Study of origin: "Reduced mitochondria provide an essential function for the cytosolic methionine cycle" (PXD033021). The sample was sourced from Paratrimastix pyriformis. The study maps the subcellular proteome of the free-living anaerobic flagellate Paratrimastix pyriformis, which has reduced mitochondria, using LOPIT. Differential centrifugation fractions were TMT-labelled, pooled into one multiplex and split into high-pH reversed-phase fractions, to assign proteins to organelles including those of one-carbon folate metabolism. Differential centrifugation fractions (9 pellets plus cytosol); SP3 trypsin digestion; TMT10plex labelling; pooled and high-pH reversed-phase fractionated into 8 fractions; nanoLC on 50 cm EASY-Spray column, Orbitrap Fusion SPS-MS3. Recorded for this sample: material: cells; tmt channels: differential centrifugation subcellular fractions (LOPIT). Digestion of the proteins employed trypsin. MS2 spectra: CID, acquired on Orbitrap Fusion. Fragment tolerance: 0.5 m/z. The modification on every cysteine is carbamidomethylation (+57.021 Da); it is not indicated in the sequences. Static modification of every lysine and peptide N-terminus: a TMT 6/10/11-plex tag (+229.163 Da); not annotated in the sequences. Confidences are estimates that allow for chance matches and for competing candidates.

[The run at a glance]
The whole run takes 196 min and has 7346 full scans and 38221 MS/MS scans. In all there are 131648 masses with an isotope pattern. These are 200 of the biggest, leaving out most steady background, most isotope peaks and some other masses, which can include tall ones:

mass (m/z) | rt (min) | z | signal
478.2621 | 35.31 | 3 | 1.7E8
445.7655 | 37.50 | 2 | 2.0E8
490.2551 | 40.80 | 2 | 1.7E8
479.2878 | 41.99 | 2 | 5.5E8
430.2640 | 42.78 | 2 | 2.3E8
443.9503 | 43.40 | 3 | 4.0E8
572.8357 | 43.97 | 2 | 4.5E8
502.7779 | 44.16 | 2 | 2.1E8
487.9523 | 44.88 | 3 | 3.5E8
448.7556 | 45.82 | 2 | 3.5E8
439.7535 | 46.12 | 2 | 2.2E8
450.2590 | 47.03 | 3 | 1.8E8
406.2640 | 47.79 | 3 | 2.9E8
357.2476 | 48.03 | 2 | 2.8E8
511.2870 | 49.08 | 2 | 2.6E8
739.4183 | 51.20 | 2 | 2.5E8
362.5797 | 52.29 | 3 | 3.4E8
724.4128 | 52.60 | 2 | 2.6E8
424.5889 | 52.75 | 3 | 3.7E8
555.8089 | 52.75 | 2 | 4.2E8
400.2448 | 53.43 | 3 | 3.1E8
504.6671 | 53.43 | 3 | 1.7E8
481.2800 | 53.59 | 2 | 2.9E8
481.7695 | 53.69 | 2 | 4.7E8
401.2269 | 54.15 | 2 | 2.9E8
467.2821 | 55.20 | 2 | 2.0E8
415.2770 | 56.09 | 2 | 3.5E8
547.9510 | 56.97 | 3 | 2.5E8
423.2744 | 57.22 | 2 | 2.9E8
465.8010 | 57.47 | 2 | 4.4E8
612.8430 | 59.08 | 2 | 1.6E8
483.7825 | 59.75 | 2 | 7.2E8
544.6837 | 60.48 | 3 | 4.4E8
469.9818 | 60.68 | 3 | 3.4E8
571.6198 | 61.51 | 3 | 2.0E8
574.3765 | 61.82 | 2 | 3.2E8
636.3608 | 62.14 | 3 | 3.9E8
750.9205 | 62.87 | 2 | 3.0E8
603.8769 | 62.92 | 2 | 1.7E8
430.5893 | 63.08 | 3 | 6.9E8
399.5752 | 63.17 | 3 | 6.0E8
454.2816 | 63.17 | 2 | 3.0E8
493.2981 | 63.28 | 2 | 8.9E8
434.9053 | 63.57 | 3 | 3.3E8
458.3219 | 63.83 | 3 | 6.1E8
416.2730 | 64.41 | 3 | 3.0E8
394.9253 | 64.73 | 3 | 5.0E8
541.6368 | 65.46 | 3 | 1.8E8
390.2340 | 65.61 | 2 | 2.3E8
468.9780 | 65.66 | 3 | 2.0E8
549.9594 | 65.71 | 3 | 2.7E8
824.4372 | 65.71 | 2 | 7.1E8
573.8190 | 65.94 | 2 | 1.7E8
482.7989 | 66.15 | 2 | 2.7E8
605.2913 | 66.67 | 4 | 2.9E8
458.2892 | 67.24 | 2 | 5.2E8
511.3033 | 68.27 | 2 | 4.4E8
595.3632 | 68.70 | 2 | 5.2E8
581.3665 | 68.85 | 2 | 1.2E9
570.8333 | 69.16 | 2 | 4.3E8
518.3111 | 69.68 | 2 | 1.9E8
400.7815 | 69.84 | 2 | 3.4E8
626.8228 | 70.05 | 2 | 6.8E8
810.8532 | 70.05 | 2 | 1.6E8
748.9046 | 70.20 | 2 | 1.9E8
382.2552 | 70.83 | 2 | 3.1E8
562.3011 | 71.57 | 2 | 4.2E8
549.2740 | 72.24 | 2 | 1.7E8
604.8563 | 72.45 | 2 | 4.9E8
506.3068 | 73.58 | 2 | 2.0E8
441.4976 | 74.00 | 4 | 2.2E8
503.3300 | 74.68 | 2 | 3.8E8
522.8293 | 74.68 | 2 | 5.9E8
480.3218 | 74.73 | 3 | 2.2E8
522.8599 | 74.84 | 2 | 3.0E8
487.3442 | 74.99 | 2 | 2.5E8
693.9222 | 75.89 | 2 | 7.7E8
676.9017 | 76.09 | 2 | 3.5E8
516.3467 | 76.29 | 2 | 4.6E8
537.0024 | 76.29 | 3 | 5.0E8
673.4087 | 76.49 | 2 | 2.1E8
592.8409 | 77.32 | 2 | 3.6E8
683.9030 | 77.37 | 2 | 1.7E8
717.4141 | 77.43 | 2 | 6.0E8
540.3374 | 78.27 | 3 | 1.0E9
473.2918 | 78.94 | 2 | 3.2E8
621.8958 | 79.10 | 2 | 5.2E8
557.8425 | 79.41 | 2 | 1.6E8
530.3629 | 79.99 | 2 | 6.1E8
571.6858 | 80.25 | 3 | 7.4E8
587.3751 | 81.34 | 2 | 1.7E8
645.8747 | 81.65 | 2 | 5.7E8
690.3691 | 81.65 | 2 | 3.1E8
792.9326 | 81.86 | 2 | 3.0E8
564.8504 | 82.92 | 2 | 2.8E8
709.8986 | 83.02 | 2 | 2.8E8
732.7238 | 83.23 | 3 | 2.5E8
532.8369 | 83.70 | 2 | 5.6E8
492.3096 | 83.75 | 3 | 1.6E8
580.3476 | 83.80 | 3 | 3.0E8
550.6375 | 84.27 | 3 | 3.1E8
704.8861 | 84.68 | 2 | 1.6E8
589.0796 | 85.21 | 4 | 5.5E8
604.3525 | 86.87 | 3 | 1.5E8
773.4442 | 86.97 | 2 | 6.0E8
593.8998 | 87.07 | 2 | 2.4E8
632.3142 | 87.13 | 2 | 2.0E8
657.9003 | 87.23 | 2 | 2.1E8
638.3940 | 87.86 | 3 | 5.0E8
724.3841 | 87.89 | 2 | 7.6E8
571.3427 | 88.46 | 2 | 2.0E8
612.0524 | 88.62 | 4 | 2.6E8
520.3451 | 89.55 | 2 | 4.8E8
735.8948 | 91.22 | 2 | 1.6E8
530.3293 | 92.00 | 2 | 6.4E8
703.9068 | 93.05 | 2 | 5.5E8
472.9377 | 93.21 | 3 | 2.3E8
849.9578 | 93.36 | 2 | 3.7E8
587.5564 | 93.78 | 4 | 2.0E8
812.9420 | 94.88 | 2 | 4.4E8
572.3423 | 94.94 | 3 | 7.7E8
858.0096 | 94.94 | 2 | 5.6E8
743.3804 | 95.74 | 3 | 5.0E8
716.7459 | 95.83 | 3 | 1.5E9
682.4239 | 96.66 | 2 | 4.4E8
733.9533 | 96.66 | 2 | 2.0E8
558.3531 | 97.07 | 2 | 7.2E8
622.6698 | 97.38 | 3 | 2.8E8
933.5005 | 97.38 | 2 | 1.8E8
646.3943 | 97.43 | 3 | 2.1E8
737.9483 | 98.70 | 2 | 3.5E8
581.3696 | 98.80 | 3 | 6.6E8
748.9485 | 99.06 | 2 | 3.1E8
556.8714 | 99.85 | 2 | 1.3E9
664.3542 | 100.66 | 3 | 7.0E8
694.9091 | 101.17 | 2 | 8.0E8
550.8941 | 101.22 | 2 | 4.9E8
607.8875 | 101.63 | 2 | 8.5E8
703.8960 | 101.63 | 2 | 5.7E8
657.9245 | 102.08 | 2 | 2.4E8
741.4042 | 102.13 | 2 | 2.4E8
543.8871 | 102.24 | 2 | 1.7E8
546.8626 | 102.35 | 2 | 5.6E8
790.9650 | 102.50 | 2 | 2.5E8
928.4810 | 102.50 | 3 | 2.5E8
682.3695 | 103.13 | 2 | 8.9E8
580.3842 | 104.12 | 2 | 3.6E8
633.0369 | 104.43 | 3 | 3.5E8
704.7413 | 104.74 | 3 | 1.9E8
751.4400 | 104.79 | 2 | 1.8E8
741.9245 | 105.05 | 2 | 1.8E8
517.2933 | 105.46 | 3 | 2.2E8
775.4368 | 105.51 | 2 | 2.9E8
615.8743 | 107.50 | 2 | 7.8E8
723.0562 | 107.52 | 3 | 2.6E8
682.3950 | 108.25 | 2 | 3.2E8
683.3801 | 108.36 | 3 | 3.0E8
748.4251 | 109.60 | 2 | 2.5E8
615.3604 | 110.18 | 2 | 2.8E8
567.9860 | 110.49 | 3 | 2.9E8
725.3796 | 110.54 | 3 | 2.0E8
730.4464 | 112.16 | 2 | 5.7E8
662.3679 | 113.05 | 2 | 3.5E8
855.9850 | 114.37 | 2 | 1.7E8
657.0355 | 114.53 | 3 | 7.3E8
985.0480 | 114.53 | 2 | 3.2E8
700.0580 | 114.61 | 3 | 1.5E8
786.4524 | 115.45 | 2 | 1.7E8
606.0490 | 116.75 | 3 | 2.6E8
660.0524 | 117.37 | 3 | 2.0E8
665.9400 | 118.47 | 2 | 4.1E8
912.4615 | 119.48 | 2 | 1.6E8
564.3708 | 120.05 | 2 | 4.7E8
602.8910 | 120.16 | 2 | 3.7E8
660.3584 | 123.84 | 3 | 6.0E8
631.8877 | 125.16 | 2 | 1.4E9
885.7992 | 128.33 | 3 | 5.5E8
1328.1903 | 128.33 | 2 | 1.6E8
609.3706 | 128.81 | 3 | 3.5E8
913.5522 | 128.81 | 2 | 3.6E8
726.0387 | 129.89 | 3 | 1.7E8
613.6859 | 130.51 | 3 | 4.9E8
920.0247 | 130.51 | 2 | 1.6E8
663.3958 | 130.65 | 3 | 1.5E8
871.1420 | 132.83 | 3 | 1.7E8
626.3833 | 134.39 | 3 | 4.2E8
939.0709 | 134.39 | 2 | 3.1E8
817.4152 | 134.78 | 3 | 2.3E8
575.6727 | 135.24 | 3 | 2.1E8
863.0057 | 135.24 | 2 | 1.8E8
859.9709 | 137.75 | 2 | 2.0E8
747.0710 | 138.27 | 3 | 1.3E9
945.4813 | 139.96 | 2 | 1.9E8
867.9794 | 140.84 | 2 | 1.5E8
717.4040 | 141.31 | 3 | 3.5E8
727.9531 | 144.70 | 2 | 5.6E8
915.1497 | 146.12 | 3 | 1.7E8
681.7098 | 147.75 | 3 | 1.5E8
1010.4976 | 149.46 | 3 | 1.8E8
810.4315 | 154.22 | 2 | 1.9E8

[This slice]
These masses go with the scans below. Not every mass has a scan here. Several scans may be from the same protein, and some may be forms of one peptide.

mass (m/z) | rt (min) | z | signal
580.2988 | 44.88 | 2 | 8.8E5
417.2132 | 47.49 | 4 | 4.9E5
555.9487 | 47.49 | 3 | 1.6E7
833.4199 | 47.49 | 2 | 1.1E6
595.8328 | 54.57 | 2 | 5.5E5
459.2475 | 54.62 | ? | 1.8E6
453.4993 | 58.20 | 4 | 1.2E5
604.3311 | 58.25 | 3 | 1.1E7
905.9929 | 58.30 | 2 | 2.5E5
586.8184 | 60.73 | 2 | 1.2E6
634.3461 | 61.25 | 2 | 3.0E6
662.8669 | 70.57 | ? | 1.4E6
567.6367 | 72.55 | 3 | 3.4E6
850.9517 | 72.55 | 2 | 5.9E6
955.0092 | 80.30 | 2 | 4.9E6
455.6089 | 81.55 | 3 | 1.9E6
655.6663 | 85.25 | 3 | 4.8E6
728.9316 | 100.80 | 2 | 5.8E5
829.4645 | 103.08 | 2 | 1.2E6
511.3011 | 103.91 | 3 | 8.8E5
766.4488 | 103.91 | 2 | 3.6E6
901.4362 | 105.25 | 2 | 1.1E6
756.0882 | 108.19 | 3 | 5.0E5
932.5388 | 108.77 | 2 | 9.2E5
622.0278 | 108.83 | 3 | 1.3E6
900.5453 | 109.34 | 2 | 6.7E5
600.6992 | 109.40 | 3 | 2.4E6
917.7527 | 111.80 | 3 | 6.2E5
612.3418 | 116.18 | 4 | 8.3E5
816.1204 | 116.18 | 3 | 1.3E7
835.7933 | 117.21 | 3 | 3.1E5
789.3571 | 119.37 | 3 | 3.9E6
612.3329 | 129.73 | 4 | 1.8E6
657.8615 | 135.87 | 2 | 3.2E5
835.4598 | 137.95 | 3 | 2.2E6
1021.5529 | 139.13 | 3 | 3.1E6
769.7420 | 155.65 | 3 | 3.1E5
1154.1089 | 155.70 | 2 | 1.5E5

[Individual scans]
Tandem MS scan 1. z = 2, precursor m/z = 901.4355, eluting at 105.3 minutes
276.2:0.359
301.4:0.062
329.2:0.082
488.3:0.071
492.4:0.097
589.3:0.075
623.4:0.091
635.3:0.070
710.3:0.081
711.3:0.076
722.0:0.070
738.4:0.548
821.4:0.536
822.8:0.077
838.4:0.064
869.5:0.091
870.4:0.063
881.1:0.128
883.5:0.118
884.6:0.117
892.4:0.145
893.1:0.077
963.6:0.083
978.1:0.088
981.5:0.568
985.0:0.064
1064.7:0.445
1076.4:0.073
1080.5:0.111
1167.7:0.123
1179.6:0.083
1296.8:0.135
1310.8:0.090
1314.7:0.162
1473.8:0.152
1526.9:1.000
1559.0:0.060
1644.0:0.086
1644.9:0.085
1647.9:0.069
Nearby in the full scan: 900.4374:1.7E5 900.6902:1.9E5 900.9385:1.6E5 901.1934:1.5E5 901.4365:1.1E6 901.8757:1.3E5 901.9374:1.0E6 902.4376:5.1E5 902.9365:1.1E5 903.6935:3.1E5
Peak assignments: 276.2 = y2; 488.3 = y4; 635.3 = y5; 821.4 = y7; 1064.7 = y9; 1179.6 = y10; 1310.8 = y11; 1473.8 = y12; 329.2 = b1; 492.4 = b2; 623.4 = b3; 738.4 = b4; 981.5 = b6; 1080.5 = b7; 1167.7 = b8; 1314.7 = b9; 1526.9 = b11; 963.6 = b6-H2O; 1296.8 = b9-H2O; 301.4 = a1; 710.3 = a4; 838.4 = a5; 892.4 = parent-H2O(2+)
Proposed sequence: VYMDQDVSFPDTR
Estimated probability: 0.99
Alternative assignments: none found

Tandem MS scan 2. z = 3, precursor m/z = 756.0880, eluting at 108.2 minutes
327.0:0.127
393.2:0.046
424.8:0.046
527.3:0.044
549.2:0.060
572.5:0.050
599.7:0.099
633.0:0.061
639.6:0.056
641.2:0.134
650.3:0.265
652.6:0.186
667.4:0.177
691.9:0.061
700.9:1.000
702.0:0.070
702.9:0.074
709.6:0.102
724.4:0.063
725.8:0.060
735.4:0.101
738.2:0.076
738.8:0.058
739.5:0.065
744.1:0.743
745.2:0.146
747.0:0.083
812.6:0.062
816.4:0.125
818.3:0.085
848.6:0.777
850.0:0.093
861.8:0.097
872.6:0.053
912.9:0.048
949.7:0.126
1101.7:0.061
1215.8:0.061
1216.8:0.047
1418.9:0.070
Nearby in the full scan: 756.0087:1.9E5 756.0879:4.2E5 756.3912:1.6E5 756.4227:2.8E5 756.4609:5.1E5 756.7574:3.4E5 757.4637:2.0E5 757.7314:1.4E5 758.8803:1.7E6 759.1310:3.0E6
Peak assignments: 652.6 = y6; 327.0 = y6(2+); 848.6 = y8; 424.8 = y8(2+); 949.7 = y9; 818.3 = y16(2+); 861.8 = y17(2+); 816.4 = b6; 1418.9 = b12; 527.3 = b3-H2O; 650.3 = b11-H2O(2+); 700.9 = b12-H2O(2+)
Proposed sequence: GEESLAPTTTTTPVPPVIAR
Estimated probability: 0.90
Alternative assignments: none found

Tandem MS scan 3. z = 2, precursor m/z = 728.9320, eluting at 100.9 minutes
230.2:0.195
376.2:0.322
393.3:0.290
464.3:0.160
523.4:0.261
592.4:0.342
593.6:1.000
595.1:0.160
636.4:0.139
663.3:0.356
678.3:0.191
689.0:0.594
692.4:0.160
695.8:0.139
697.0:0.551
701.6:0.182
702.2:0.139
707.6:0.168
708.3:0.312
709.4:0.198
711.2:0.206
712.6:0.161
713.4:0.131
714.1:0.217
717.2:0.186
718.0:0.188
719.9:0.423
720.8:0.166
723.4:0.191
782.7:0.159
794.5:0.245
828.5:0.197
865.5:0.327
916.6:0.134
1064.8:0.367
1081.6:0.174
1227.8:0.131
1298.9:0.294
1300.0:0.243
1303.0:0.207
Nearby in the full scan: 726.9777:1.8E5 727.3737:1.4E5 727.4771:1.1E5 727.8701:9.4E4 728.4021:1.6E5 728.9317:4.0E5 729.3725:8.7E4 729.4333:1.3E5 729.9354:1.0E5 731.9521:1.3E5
Peak assignments: 376.2 = y1; 523.4 = y2; 636.4 = y3; 723.4 = y4; 794.5 = y5; 865.5 = y6; 1064.8 = y8; 393.3 = b1; 464.3 = b2; 592.4 = b3; 663.3 = b4; 1081.6 = b8; 916.6 = b7-H2O; 719.9 = parent-H2O(2+)
Proposed sequence: YAQAASLFK
Estimated probability: 0.99
Alternative assignments: none found

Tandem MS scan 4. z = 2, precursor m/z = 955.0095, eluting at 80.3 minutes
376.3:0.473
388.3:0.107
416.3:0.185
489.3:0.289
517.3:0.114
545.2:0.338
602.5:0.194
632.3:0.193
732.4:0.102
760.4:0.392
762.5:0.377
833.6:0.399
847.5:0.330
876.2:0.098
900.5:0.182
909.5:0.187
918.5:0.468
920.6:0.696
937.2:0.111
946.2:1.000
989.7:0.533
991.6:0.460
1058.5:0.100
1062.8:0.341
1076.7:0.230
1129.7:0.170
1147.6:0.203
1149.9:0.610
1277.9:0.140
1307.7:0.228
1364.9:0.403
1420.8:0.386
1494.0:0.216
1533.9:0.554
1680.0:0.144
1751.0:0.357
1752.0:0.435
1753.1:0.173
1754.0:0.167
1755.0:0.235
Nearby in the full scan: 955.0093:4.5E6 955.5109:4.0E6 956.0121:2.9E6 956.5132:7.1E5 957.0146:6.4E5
Peak assignments: 376.3 = y1; 489.3 = y2; 602.5 = y3; 762.5 = y4; 833.6 = y5; 920.6 = y6; 991.6 = y7; 1062.8 = y8; 1149.9 = y9; 1277.9 = y10; 1364.9 = y11; 1494.0 = y12; 416.3 = b2; 545.2 = b3; 632.3 = b4; 760.4 = b5; 847.5 = b6; 918.5 = b7; 989.7 = b8; 1076.7 = b9; 1147.6 = b10; 1307.7 = b11; 1420.8 = b12; 1533.9 = b13; 900.5 = b7-H2O; 1058.5 = b9-H2O; 1129.7 = b10-H2O; 388.3 = a2; 517.3 = a3; 732.4 = a5; 946.2 = parent-H2O(2+)
Proposed sequence: GEESQSAASACLLK
Estimated probability: 0.99
Alternative assignments: none found

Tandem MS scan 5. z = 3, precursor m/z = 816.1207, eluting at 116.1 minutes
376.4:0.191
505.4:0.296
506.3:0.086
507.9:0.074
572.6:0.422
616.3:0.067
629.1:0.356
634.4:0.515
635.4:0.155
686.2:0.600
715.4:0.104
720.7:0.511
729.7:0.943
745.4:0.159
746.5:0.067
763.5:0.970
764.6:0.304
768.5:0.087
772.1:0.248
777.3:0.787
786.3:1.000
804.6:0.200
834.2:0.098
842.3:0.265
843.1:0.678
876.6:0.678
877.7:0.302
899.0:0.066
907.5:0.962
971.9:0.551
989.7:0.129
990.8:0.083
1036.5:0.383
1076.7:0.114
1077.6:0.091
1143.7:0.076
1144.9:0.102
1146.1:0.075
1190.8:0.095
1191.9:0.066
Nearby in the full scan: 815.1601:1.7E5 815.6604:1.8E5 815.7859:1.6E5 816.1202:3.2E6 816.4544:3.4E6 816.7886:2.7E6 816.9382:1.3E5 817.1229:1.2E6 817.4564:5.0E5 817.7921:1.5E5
Peak assignments: 376.4 = y1; 505.4 = y2; 634.4 = y3; 763.5 = y4; 876.6 = y5; 989.7 = y6; 1076.7 = y7; 1190.8 = y8; 507.9 = b7(2+); 1143.7 = b8; 572.6 = b8(2+); 629.1 = b9(2+); 686.2 = b10(2+); 729.7 = b11(2+); 786.3 = b12(2+); 842.3 = b13(2+); 907.5 = b14(2+); 971.9 = b15(2+); 1036.5 = b16(2+); 616.3 = y3-H2O; 745.4 = y4-H2O; 506.3 = y2+i; 635.4 = y3+i; 764.6 = y4+i; 877.7 = y5+i; 990.8 = y6+i; 1077.6 = y7+i; 1191.9 = y8+i
Proposed sequence: RLEESGLELNSLLEEEK
Estimated probability: 0.99
Alternative assignments: none found

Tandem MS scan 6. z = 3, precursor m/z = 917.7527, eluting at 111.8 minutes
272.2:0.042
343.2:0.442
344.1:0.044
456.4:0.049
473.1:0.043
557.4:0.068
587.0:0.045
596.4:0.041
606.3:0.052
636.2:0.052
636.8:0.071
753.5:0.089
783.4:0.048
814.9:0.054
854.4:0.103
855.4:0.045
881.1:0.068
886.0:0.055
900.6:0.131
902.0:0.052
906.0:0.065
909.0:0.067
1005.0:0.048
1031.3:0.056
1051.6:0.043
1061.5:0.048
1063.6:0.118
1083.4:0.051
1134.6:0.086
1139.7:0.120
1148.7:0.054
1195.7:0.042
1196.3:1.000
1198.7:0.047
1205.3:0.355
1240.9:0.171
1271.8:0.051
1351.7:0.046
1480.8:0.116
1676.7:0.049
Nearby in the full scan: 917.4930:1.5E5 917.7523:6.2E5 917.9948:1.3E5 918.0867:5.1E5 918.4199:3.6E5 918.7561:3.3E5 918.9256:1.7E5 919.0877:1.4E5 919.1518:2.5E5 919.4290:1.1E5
Peak assignments: 272.2 = y2; 343.2 = y3; 557.4 = y5; 1271.8 = y12; 1063.6 = b7; 1134.6 = b8; 596.4 = b9(2+); 1351.7 = b10; 1480.8 = b11; 1005.0 = b16(2+); 1148.7 = b19(2+); 1205.3 = b20(2+); 1240.9 = b21(2+); 1196.3 = b20-H2O(2+); 1139.7 = y21(2+) or b19-H2O(2+)
Proposed sequence: EDICCGVAGCEPCSALDATIAPR
Estimated probability: 0.90
Alternative assignments: none found

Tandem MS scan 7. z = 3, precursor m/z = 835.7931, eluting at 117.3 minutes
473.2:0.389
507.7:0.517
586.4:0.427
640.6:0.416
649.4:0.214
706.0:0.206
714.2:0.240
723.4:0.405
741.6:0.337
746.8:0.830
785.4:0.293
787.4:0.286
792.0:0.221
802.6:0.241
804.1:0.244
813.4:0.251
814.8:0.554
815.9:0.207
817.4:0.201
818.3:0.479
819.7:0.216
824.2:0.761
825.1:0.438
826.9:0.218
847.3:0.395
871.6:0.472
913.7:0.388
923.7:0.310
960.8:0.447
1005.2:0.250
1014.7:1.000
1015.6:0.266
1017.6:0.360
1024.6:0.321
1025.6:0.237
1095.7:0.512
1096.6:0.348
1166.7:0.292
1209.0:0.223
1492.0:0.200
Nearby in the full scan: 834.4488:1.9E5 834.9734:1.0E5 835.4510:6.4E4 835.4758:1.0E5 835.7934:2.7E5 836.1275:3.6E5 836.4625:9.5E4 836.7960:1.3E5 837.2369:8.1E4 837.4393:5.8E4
Peak assignments: 723.4 = y6; 923.7 = y8; 1024.6 = y9; 1095.7 = y10; 640.6 = y12(2+); 1492.0 = y14; 746.8 = y14(2+); 785.4 = b6; 913.7 = b7; 1014.7 = b8; 649.4 = b11(2+); 706.0 = b12(2+); 741.6 = b13(2+); 792.0 = b14(2+); 473.2 = y4 or b2; 586.4 = y5 or b3; 826.9 = b15-H2O(2+) or b15-NH3(2+); 960.8 = y19(2+) or b17(2+); 1015.6 = b8+i; 1025.6 = y9+i; 1096.6 = y10+i
Proposed sequence: QDLAGAQTPDAIATSLHLNAIR
Estimated probability: 0.99
Alternative assignments: none found

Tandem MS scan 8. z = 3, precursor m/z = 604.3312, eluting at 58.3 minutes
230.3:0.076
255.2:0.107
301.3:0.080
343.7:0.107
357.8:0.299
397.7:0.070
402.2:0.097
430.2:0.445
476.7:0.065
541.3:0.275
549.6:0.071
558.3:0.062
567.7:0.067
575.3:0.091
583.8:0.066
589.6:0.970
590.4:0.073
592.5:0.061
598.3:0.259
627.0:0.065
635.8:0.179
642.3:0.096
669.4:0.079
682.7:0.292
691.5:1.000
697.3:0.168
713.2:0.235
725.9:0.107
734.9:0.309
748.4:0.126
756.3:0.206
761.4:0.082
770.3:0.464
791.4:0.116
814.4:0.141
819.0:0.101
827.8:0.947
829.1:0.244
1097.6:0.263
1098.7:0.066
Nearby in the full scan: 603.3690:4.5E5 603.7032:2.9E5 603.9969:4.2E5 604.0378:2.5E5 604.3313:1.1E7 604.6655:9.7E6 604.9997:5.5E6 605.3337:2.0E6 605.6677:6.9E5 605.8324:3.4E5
Peak assignments: 541.3 = y5; 642.3 = y6; 713.2 = y7; 814.4 = y8; 1097.6 = y10; 691.5 = y12(2+); 756.3 = y13(2+); 301.3 = b1; 430.2 = b2; 558.3 = b3; 635.8 = b9(2+); 734.9 = b11(2+); 770.3 = b12(2+); 819.0 = b13(2+); 255.2 = y2-NH3; 697.3 = b4-NH3; 627.0 = b9-H2O(2+); 725.9 = b11-H2O(2+); 761.4 = b12-H2O(2+); 402.2 = a2; 598.3 = parent-H2O(3+)
Proposed sequence: AEQRPWTATPTAPR
Estimated probability: 0.99
Alternative assignments: none found

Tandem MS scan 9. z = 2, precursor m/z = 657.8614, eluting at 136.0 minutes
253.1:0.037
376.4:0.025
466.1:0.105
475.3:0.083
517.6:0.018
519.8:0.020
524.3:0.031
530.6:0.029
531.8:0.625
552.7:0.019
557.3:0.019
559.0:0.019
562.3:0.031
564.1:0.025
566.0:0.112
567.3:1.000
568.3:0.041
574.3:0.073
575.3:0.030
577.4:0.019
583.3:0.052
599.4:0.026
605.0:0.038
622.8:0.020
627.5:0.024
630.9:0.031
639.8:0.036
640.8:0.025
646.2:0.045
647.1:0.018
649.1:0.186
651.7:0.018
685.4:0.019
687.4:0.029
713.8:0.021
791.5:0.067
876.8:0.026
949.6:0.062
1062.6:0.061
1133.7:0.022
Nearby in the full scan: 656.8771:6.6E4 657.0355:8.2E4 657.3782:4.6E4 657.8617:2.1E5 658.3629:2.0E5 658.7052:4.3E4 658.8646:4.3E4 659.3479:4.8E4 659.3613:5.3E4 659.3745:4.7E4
Peak assignments: 253.1 = y2; 524.3 = y5; 687.4 = y6; 791.5 = b5; 949.6 = b7; 1062.6 = b8; 1133.7 = b9; 649.1 = parent-H2O(2+)
Proposed sequence: DLVAYSAIAY
Estimated probability: 0.90
Alternative assignments: none found

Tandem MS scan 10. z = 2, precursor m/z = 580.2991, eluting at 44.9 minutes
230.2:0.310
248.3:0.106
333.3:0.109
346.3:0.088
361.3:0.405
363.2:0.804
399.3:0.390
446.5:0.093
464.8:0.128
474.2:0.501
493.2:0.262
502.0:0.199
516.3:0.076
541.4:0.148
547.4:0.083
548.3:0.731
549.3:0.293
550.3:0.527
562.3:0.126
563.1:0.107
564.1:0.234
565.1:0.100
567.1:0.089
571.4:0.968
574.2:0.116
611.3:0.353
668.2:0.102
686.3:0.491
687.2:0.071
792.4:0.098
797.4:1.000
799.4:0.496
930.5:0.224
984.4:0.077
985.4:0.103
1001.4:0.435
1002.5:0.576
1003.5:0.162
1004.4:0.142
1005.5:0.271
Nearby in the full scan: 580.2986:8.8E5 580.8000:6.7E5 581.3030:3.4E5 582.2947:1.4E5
Peak assignments: 363.2 = y3; 549.3 = y5; 686.3 = y6; 799.4 = y7; 361.3 = b1; 474.2 = b2; 611.3 = b3; 797.4 = b5; 399.3 = b5(2+); 464.8 = b6(2+); 985.4 = b7; 493.2 = b7(2+); 333.3 = a1; 668.2 = y6-H2O or b4; 571.4 = parent-H2O(2+); 687.2 = y6+i
Proposed sequence: MLHGEMGR
Estimated probability: 0.99
Alternative assignments: none found

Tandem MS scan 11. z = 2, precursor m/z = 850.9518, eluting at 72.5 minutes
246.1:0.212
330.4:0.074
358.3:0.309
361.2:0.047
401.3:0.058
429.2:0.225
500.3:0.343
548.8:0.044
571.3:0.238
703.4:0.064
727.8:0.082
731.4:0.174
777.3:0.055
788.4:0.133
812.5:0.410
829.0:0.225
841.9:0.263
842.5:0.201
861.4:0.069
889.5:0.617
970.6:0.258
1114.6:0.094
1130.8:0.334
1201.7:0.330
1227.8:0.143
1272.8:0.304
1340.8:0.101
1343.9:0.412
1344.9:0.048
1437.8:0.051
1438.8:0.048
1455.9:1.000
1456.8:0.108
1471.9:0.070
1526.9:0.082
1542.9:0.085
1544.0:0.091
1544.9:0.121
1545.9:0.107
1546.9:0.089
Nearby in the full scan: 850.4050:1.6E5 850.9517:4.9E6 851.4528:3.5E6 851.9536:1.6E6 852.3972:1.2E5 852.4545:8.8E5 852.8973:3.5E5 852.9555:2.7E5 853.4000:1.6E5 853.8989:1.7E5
Peak assignments: 246.1 = y2; 361.2 = y3; 812.5 = y7; 970.6 = y9; 1130.8 = y10; 1201.7 = y11; 1272.8 = y12; 1343.9 = y13; 358.3 = b1; 429.2 = b2; 500.3 = b3; 571.3 = b4; 731.4 = b5; 788.4 = b6; 889.5 = b7; 1114.6 = b9; 1227.8 = b10; 1340.8 = b11; 1455.9 = b12; 1526.9 = b13; 1437.8 = b12-H2O; 330.4 = a1; 401.3 = a2; 703.4 = a5; 861.4 = a7; 841.9 = parent-H2O(2+); 1344.9 = y13+i; 1456.8 = b12+i
Proposed sequence: QAAACGTPQIIDAR
Estimated probability: 0.99
Alternative assignments: none found

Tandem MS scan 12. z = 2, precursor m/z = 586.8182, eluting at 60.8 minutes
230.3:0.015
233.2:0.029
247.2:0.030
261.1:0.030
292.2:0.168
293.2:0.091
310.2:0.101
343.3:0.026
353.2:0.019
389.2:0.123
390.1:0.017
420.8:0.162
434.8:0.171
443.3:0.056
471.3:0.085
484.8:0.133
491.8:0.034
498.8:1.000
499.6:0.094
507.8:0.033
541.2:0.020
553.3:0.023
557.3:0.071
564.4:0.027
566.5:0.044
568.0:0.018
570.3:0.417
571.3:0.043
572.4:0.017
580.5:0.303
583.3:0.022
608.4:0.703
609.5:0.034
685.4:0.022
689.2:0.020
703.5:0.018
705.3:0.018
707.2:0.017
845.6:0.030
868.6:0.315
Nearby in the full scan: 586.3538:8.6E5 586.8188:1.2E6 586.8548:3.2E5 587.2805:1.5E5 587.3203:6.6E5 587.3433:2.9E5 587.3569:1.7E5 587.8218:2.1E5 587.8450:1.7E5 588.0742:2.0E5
Peak assignments: none made
Proposed sequence: unknown

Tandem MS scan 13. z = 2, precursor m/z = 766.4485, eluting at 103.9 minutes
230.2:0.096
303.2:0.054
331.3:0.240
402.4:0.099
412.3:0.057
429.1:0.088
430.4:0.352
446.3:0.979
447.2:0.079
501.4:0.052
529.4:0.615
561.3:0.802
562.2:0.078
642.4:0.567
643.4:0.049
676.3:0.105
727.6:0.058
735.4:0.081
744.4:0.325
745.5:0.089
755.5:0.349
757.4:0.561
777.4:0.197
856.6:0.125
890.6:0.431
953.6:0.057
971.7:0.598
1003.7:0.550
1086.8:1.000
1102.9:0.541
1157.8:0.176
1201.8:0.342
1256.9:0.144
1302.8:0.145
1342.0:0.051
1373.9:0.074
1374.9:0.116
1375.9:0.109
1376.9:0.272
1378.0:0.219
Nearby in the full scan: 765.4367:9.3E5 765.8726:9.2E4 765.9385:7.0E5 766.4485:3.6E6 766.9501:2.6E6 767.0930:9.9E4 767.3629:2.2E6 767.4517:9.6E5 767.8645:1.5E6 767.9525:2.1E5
Peak assignments: 446.3 = y4; 561.3 = y5; 676.3 = y6; 777.4 = y7; 890.6 = y8; 1003.7 = y9; 1102.9 = y10; 1201.8 = y11; 331.3 = b1; 430.4 = b2; 529.4 = b3; 642.4 = b4; 755.5 = b5; 856.6 = b6; 971.7 = b7; 1086.8 = b8; 1157.8 = b9; 1256.9 = b10; 412.3 = b2-H2O; 953.6 = b7-H2O; 303.2 = a1; 402.4 = a2; 501.4 = a3; 727.6 = a5; 757.4 = parent-H2O(2+); 447.2 = y4+i; 562.2 = y5+i; 643.4 = b4+i
Proposed sequence: TVVLLTDDAVTR
Estimated probability: 0.99
Alternative assignments: none found

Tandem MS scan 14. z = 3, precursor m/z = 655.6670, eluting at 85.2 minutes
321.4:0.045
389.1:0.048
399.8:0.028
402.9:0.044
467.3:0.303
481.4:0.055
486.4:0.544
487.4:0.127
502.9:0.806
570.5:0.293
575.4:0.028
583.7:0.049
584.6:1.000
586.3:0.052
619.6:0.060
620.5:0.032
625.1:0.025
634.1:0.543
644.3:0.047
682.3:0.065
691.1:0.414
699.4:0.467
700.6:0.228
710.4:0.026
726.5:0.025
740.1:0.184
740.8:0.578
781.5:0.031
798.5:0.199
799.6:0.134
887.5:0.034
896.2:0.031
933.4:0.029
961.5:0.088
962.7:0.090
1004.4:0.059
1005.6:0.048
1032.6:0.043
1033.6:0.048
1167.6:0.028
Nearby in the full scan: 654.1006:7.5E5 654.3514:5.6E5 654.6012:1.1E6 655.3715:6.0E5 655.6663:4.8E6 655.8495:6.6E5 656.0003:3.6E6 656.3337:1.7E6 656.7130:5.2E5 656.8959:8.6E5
Peak assignments: 486.4 = y4; 699.4 = y6; 798.5 = y7; 399.8 = y7(2+); 961.5 = y8; 1032.6 = y9; 321.4 = b3(2+); 402.9 = b4(2+); 933.4 = b5; 467.3 = b5(2+); 1004.4 = b6; 502.9 = b6(2+); 1167.6 = b7; 584.6 = b7(2+); 634.1 = b8(2+); 691.1 = b9(2+); 740.8 = b10(2+); 896.2 = b13(2+); 781.5 = y7-NH3; 575.4 = b7-H2O(2+); 487.4 = y4+i; 700.6 = y6+i; 1005.6 = b6+i
Proposed sequence: HNCYEAYVNVPTLR
Estimated probability: 0.99
Alternative assignments: none found

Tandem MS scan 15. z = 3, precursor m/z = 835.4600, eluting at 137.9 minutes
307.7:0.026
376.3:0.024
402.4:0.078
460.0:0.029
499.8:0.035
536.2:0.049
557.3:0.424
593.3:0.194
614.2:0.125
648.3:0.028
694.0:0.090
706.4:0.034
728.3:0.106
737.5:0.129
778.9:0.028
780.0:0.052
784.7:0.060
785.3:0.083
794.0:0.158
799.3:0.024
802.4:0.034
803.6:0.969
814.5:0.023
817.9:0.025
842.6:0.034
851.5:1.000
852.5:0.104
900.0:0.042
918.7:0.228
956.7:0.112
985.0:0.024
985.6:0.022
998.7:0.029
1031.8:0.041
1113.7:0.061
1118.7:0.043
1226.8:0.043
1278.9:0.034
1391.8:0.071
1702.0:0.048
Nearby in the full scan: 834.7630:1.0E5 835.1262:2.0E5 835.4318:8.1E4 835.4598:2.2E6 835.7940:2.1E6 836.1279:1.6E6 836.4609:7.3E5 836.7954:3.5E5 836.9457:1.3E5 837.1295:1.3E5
Peak assignments: 376.3 = y1; 536.2 = y2; 593.3 = y3; 706.4 = y4; 803.6 = y5; 402.4 = y5(2+); 918.7 = y6; 460.0 = y6(2+); 1031.8 = y7; 1118.7 = y8; 1278.9 = y9; 1391.8 = y10; 998.7 = b7; 1113.7 = b8; 557.3 = b8(2+); 1226.8 = b9; 614.2 = b9(2+); 694.0 = b10(2+); 737.5 = b11(2+); 794.0 = b12(2+); 1702.0 = b13; 851.5 = b13(2+); 900.0 = b14(2+); 956.7 = b15(2+); 985.0 = b16(2+); 728.3 = b11-H2O(2+); 785.3 = b12-H2O(2+); 842.6 = b13-H2O(2+)
Proposed sequence: RLDLTGIDICSIDPLGCK
Estimated probability: 0.99
Alternative assignments: none found

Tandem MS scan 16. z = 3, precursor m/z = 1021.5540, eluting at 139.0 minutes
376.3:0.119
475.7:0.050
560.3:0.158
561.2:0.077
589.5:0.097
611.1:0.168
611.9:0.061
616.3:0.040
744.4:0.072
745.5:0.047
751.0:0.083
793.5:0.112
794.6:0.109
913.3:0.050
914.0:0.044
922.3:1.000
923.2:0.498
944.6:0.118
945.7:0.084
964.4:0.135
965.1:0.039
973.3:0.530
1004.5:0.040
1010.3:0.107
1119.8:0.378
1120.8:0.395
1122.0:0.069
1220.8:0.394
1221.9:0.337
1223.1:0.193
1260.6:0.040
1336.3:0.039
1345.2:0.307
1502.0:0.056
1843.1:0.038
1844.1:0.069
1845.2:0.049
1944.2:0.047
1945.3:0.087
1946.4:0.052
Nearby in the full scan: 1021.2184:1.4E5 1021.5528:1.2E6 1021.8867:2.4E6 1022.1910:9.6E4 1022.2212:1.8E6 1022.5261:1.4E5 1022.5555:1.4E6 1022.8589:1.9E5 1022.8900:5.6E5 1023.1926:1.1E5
Peak assignments: 376.3 = y1; 589.5 = y3; 793.5 = y5; 1119.8 = y8; 560.3 = y8(2+); 1220.8 = y9; 611.1 = y9(2+); 744.4 = b5; 944.6 = b7; 751.0 = b12(2+); 1843.1 = b15; 922.3 = b15(2+); 1944.2 = b16; 1004.5 = y7-H2O; 913.3 = b15-H2O(2+); 945.7 = b7+i; 1221.9 = y9+i
Proposed sequence: TTALQSLADEQIDNITPTQGFNVK
Estimated probability: 0.90
Alternative assignments: none found

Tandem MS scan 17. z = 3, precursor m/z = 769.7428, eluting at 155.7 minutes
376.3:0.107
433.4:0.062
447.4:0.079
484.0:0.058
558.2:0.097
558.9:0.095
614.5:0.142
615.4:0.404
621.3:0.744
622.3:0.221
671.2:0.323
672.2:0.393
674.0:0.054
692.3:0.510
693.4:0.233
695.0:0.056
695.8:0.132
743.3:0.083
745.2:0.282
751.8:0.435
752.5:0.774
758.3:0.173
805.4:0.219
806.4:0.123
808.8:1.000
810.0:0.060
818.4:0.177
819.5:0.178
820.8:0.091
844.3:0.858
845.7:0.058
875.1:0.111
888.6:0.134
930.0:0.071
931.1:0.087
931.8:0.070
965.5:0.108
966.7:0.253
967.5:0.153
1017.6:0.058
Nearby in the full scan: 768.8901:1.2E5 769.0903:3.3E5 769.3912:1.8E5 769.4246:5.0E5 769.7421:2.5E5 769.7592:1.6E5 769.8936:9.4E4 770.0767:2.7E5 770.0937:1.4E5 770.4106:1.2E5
Peak assignments: 621.3 = y5; 692.3 = y6; 805.4 = y7; 888.6 = b6; 1017.6 = b7; 695.8 = b10(2+); 751.8 = b11(2+); 808.8 = b12(2+); 844.3 = b13(2+); 622.3 = y5+i; 693.4 = y6+i; 806.4 = y7+i
Proposed sequence: GDLLFIEEDQLLAPDAYR
Estimated probability: 0.90
Alternative assignments: none found

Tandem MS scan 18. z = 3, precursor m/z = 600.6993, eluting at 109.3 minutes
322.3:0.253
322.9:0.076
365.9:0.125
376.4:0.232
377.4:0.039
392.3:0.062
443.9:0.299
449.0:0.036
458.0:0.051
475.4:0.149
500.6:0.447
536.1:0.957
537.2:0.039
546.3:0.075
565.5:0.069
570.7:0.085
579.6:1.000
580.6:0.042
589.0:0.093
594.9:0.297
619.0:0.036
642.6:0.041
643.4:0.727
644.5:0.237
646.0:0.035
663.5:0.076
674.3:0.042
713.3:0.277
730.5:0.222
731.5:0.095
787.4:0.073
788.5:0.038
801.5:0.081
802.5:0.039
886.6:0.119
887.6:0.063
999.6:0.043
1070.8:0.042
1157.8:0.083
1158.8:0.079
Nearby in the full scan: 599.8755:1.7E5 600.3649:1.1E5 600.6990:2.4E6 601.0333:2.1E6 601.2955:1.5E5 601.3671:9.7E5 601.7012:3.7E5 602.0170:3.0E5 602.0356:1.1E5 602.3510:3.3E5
Peak assignments: 376.4 = y1; 475.4 = y2; 643.4 = y4; 322.3 = y4(2+); 730.5 = y5; 365.9 = y5(2+); 801.5 = y6; 458.0 = y7(2+); 674.3 = b5; 787.4 = b6; 886.6 = b7; 443.9 = b7(2+); 999.6 = b8; 500.6 = b8(2+); 1070.8 = b9; 536.1 = b9(2+); 1157.8 = b10; 579.6 = b10(2+); 663.5 = b12(2+); 713.3 = b13(2+); 449.0 = y7-H2O(2+); 570.7 = b10-H2O(2+); 594.9 = parent-H2O(3+); 377.4 = y1+i; 644.5 = y4+i; 731.5 = y5+i; 788.5 = b6+i; 802.5 = y6+i; 887.6 = b7+i
Proposed sequence: MQGGALVLASPAVK
Estimated probability: 0.99
Alternative assignments: none found

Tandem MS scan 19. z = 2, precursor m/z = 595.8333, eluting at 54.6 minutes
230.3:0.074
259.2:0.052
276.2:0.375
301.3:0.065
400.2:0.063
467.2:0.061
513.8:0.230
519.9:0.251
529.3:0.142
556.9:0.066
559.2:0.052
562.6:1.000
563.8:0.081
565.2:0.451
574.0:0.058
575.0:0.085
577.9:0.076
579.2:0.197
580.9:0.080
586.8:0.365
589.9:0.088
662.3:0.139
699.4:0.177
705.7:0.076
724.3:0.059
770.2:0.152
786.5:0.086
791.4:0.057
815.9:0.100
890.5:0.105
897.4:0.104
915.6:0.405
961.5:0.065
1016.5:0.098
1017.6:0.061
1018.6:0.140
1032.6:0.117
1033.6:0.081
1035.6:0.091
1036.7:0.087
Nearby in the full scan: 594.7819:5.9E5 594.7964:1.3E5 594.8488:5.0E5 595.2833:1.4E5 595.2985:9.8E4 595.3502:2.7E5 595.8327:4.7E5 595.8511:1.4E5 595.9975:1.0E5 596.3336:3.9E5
Peak assignments: 276.2 = y2; 662.3 = y6; 791.4 = y7; 890.5 = y8; 301.3 = b1; 400.2 = b2; 529.3 = b3; 699.4 = b5; 786.5 = b6; 915.6 = b7; 1016.5 = b8; 259.2 = y2-NH3; 586.8 = parent-H2O(2+); 1017.6 = b8+i
Proposed sequence: AVEGISETR
Estimated probability: 0.99
Alternative assignments: none found

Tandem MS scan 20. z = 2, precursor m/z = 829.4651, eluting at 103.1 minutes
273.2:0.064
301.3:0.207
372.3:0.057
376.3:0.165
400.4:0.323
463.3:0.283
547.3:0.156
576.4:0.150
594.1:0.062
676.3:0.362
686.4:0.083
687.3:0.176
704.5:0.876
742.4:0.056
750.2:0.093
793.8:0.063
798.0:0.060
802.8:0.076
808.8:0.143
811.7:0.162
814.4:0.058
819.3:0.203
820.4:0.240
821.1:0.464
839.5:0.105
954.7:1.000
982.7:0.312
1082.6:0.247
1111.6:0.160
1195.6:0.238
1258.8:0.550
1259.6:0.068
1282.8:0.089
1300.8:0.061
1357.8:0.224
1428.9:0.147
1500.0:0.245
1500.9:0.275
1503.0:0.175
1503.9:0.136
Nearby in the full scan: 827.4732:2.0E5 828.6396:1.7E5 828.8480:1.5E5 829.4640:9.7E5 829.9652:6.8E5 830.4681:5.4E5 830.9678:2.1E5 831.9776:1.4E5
Peak assignments: 376.3 = y1; 463.3 = y2; 576.4 = y3; 704.5 = y4; 982.7 = y6; 1111.6 = y7; 1258.8 = y8; 1357.8 = y9; 301.3 = b1; 400.4 = b2; 547.3 = b3; 676.3 = b4; 839.5 = b5; 954.7 = b6; 1082.6 = b7; 1195.6 = b8; 1282.8 = b9; 686.4 = y4-H2O; 273.2 = a1; 372.3 = a2; 820.4 = parent-H2O(2+); 1259.6 = y8+i
Proposed sequence: AVFEYDQISK
Estimated probability: 0.99
Alternative assignments: none found

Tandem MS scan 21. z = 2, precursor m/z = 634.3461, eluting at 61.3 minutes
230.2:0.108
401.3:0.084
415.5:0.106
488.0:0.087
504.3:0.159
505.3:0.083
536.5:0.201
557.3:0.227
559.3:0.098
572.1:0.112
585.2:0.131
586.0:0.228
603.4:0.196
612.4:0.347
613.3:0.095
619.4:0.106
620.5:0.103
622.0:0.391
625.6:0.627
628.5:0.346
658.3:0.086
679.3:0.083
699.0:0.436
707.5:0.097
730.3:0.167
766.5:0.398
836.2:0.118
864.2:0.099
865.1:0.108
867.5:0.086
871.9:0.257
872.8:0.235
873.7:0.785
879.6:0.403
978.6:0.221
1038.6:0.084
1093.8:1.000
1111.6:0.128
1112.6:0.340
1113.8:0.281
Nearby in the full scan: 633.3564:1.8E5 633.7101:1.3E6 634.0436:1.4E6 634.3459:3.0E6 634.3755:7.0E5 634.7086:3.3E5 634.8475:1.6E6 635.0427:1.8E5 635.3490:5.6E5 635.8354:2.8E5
Peak assignments: 766.5 = y6; 867.5 = y7; 401.3 = b2; 603.4 = b4; 879.6 = b6; 978.6 = b7; 1093.8 = b8; 625.6 = parent-H2O(2+)
Proposed sequence: GNTTYLVDR
Estimated probability: 0.99
Alternative assignments: none found

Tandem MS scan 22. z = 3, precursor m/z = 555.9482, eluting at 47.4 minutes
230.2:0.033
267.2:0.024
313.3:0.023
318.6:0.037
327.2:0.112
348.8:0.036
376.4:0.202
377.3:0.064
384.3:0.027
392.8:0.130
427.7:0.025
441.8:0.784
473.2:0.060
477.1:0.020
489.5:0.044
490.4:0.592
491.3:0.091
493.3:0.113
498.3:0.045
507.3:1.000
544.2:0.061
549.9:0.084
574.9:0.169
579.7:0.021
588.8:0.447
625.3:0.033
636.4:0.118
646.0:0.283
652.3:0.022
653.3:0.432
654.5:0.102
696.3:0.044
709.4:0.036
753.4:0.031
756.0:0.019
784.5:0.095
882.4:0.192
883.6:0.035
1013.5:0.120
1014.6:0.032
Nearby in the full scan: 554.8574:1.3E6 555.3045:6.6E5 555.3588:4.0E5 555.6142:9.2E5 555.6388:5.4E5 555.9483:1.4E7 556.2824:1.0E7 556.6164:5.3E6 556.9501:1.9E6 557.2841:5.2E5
Peak assignments: 376.4 = y1; 490.4 = y2; 653.3 = y3; 327.2 = y3(2+); 784.5 = y4; 392.8 = y4(2+); 625.3 = b3; 313.3 = b3(2+); 696.3 = b4; 348.8 = b4(2+); 753.4 = b5; 882.4 = b6; 441.8 = b6(2+); 1013.5 = b7; 507.3 = b7(2+); 588.8 = b8(2+); 646.0 = b9(2+); 473.2 = y2-NH3; 636.4 = y3-NH3; 498.3 = b7-H2O(2+); 549.9 = parent-H2O(3+); 491.3 = y2+i; 654.5 = y3+i; 883.6 = b6+i; 1014.6 = b7+i
Proposed sequence: HEEAGEMYNK
Estimated probability: 0.99
Alternative assignments: none found

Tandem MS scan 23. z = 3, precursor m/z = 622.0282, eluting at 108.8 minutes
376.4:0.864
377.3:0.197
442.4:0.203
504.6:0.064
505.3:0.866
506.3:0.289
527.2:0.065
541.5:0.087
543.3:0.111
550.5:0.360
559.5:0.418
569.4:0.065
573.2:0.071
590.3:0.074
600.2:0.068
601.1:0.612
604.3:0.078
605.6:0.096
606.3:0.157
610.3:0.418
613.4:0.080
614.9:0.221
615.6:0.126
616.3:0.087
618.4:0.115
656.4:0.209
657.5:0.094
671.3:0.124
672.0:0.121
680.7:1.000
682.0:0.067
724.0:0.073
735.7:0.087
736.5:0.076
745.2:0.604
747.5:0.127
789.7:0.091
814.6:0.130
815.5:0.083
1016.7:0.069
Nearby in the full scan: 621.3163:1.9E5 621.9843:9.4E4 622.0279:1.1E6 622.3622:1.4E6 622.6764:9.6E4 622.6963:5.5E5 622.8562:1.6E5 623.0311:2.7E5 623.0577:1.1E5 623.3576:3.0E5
Peak assignments: 376.4 = y1; 505.3 = y2; 618.4 = y3; 747.5 = y4; 543.3 = b3; 656.4 = b4; 814.6 = b6; 1016.7 = b8; 559.5 = b9(2+); 680.7 = b11(2+); 745.2 = b12(2+); 550.5 = b9-H2O(2+); 614.9 = b10-H2O(2+); 671.3 = b11-H2O(2+); 442.4 = b2 or b7-H2O(2+); 616.3 = parent-H2O(3+); 377.3 = y1+i; 506.3 = y2+i; 657.5 = b4+i; 815.5 = b6+i
Proposed sequence: LVTIGTSDTELEK
Estimated probability: 0.99
Alternative assignments: none found

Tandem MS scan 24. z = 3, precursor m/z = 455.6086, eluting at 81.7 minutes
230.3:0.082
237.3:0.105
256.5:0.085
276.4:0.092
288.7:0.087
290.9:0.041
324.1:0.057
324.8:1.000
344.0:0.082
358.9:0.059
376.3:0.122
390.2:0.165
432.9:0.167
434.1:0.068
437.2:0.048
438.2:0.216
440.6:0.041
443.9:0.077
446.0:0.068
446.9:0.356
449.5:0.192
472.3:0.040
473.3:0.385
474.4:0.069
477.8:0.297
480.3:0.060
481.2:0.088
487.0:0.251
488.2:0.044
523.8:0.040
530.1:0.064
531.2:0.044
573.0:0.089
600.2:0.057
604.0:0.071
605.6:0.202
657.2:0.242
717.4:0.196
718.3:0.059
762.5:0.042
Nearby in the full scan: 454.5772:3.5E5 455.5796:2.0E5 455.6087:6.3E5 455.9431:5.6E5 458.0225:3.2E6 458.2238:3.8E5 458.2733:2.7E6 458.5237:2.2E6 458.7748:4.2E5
Peak assignments: 376.3 = y1; 473.3 = y2; 237.3 = y2(2+); 717.4 = y4; 324.8 = b3(2+); 390.2 = b4(2+); 446.9 = b5(2+); 474.4 = y2+i; 718.3 = y4+i
Proposed sequence: RFDMLPK
Estimated probability: 0.55
Alternative assignments: none found

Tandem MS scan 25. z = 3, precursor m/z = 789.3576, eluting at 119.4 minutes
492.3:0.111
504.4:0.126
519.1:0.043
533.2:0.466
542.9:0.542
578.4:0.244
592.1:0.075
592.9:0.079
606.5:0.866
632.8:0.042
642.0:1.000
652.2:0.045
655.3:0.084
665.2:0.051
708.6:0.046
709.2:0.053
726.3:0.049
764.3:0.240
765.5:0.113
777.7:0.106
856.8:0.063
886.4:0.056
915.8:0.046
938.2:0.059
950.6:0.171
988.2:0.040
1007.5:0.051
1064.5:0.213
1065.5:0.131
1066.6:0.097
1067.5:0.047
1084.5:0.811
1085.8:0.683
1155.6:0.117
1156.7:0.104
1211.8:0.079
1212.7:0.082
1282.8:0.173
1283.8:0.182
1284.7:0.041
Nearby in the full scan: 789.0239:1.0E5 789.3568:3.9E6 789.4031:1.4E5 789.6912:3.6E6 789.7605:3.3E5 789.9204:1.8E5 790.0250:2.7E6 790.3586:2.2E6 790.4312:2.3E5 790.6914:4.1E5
Peak assignments: none made
Proposed sequence: no reliable match

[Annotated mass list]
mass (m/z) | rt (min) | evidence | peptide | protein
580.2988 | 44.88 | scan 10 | MLHGEMGR | beta-N-acetylhexosaminidase (A0ABQ8UIR0)
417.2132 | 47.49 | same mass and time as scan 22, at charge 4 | HEEAGEMYNK | Alpha-soluble NSF attachment protein (A0ABQ8UKZ0)
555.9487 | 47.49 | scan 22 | HEEAGEMYNK | Alpha-soluble NSF attachment protein (A0ABQ8UKZ0)
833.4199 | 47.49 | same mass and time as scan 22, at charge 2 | HEEAGEMYNK | Alpha-soluble NSF attachment protein (A0ABQ8UKZ0)
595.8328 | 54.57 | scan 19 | AVEGISETR | Alpha-1,6-mannosyl-glycoprotein 2-beta-N-acetylglucosaminyltransferase (A0ABQ8US04)
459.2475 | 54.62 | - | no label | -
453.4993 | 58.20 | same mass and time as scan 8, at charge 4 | AEQRPWTATPTAPR | Sulfurtransferase (A0ABQ8U5C7)
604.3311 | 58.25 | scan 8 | AEQRPWTATPTAPR | Sulfurtransferase (A0ABQ8U5C7)
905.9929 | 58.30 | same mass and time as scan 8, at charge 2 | AEQRPWTATPTAPR | Sulfurtransferase (A0ABQ8U5C7)
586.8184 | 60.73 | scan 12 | no label | -
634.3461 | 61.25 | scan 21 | GNTTYLVDR | Exosome complex exonuclease RRP44 (A0ABQ8ULG3)
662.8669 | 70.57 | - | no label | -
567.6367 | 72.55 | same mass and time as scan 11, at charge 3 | QAAACGTPQIIDAR | Sulfurtransferase (A0ABQ8U5C7)
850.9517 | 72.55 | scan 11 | QAAACGTPQIIDAR | Sulfurtransferase (A0ABQ8U5C7)
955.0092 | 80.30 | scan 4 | GEESQSAASACLLK | Alpha-soluble NSF attachment protein (A0ABQ8UKZ0)
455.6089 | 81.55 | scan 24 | RFDMLPK (uncertain) | Exosome complex exonuclease RRP44 (A0ABQ8ULG3), if the peptide is right
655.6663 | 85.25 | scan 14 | HNCYEAYVNVPTLR | Exosome complex exonuclease RRP44 (A0ABQ8ULG3)
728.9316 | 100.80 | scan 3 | YAQAASLFK | Alpha-1,6-mannosyl-glycoprotein 2-beta-N-acetylglucosaminyltransferase (A0ABQ8US04)
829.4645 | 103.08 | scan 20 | AVFEYDQISK | Alpha-soluble NSF attachment protein (A0ABQ8UKZ0)
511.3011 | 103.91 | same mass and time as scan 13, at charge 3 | TVVLLTDDAVTR | Exosome complex exonuclease RRP44 (A0ABQ8ULG3)
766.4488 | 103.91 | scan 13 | TVVLLTDDAVTR | Exosome complex exonuclease RRP44 (A0ABQ8ULG3)
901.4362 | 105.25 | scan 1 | VYMDQDVSFPDTR | Alpha-soluble NSF attachment protein (A0ABQ8UKZ0)
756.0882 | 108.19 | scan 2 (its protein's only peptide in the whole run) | GEESLAPTTTTTPVPPVIAR | Uncharacterized protein (A0ABQ8UEF6) (rests on one peptide)
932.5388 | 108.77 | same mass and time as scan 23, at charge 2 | LVTIGTSDTELEK | Alpha-1,6-mannosyl-glycoprotein 2-beta-N-acetylglucosaminyltransferase (A0ABQ8US04)
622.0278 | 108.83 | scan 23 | LVTIGTSDTELEK | Alpha-1,6-mannosyl-glycoprotein 2-beta-N-acetylglucosaminyltransferase (A0ABQ8US04)
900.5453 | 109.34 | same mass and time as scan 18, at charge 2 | MQGGALVLASPAVK | Exosome complex exonuclease RRP44 (A0ABQ8ULG3)
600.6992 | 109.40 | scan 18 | MQGGALVLASPAVK | Exosome complex exonuclease RRP44 (A0ABQ8ULG3)
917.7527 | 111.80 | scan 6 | EDICCGVAGCEPCSALDATIAPR | Exosome complex exonuclease RRP44 (A0ABQ8ULG3)
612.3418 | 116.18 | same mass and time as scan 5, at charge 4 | RLEESGLELNSLLEEEK | ADP-ribosylation factor 1 (A0ABQ8UV91)
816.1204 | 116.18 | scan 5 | RLEESGLELNSLLEEEK | ADP-ribosylation factor 1 (A0ABQ8UV91)
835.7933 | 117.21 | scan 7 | QDLAGAQTPDAIATSLHLNAIR | ADP-ribosylation factor 1 (A0ABQ8UV91)
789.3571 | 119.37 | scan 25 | no label | -
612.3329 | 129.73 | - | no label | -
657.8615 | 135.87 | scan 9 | DLVAYSAIAY | Exosome complex exonuclease RRP44 (A0ABQ8ULG3)
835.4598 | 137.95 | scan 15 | RLDLTGIDICSIDPLGCK | Exosome complex exonuclease RRP44 (A0ABQ8ULG3)
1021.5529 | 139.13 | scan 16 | TTALQSLADEQIDNITPTQGFNVK | ADP-ribosylation factor 1 (A0ABQ8UV91)
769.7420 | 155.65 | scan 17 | GDLLFIEEDQLLAPDAYR | Alpha-1,6-mannosyl-glycoprotein 2-beta-N-acetylglucosaminyltransferase (A0ABQ8US04)
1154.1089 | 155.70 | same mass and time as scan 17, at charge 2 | GDLLFIEEDQLLAPDAYR | Alpha-1,6-mannosyl-glycoprotein 2-beta-N-acetylglucosaminyltransferase (A0ABQ8US04)

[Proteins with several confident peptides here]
- Scans 1, 4, 20 and 22: 4 peptides of Alpha-soluble NSF attachment protein (PAPYR_4886, A0ABQ8UKZ0). These scans cover residues 26-35, 141-154, 216-228 and 251-260 of its 283 residues.
- Scans 3, 17, 19 and 23: 4 peptides of Alpha-1,6-mannosyl-glycoprotein 2-beta-N-acetylglucosaminyltransferase (PAPYR_3117, A0ABQ8US04). These scans cover residues 156-164, 227-253 and 397-409 of its 420 residues.
- Scans 5, 7 and 16: 3 peptides of ADP-ribosylation factor 1 (PAPYR_255, A0ABQ8UV91). These scans cover residues 30-53, 98-114 and 127-148 of its 177 residues.
- Scans 6, 9, 13, 14, 15, 18 and 21: 7 peptides of Exosome complex exonuclease RRP44 (PAPYR_4419, A0ABQ8ULG3). These scans cover residues 28-50, 182-193, 200-209, 289-302, 567-584, 627-635 and 725-738 of its 1204 residues. Scan 24 may belong here too.
- Scans 8 and 11: 2 peptides of Sulfurtransferase (PAPYR_10709, A0ABQ8U5C7). These scans cover residues 274-287 and 309-322 of its 530 residues.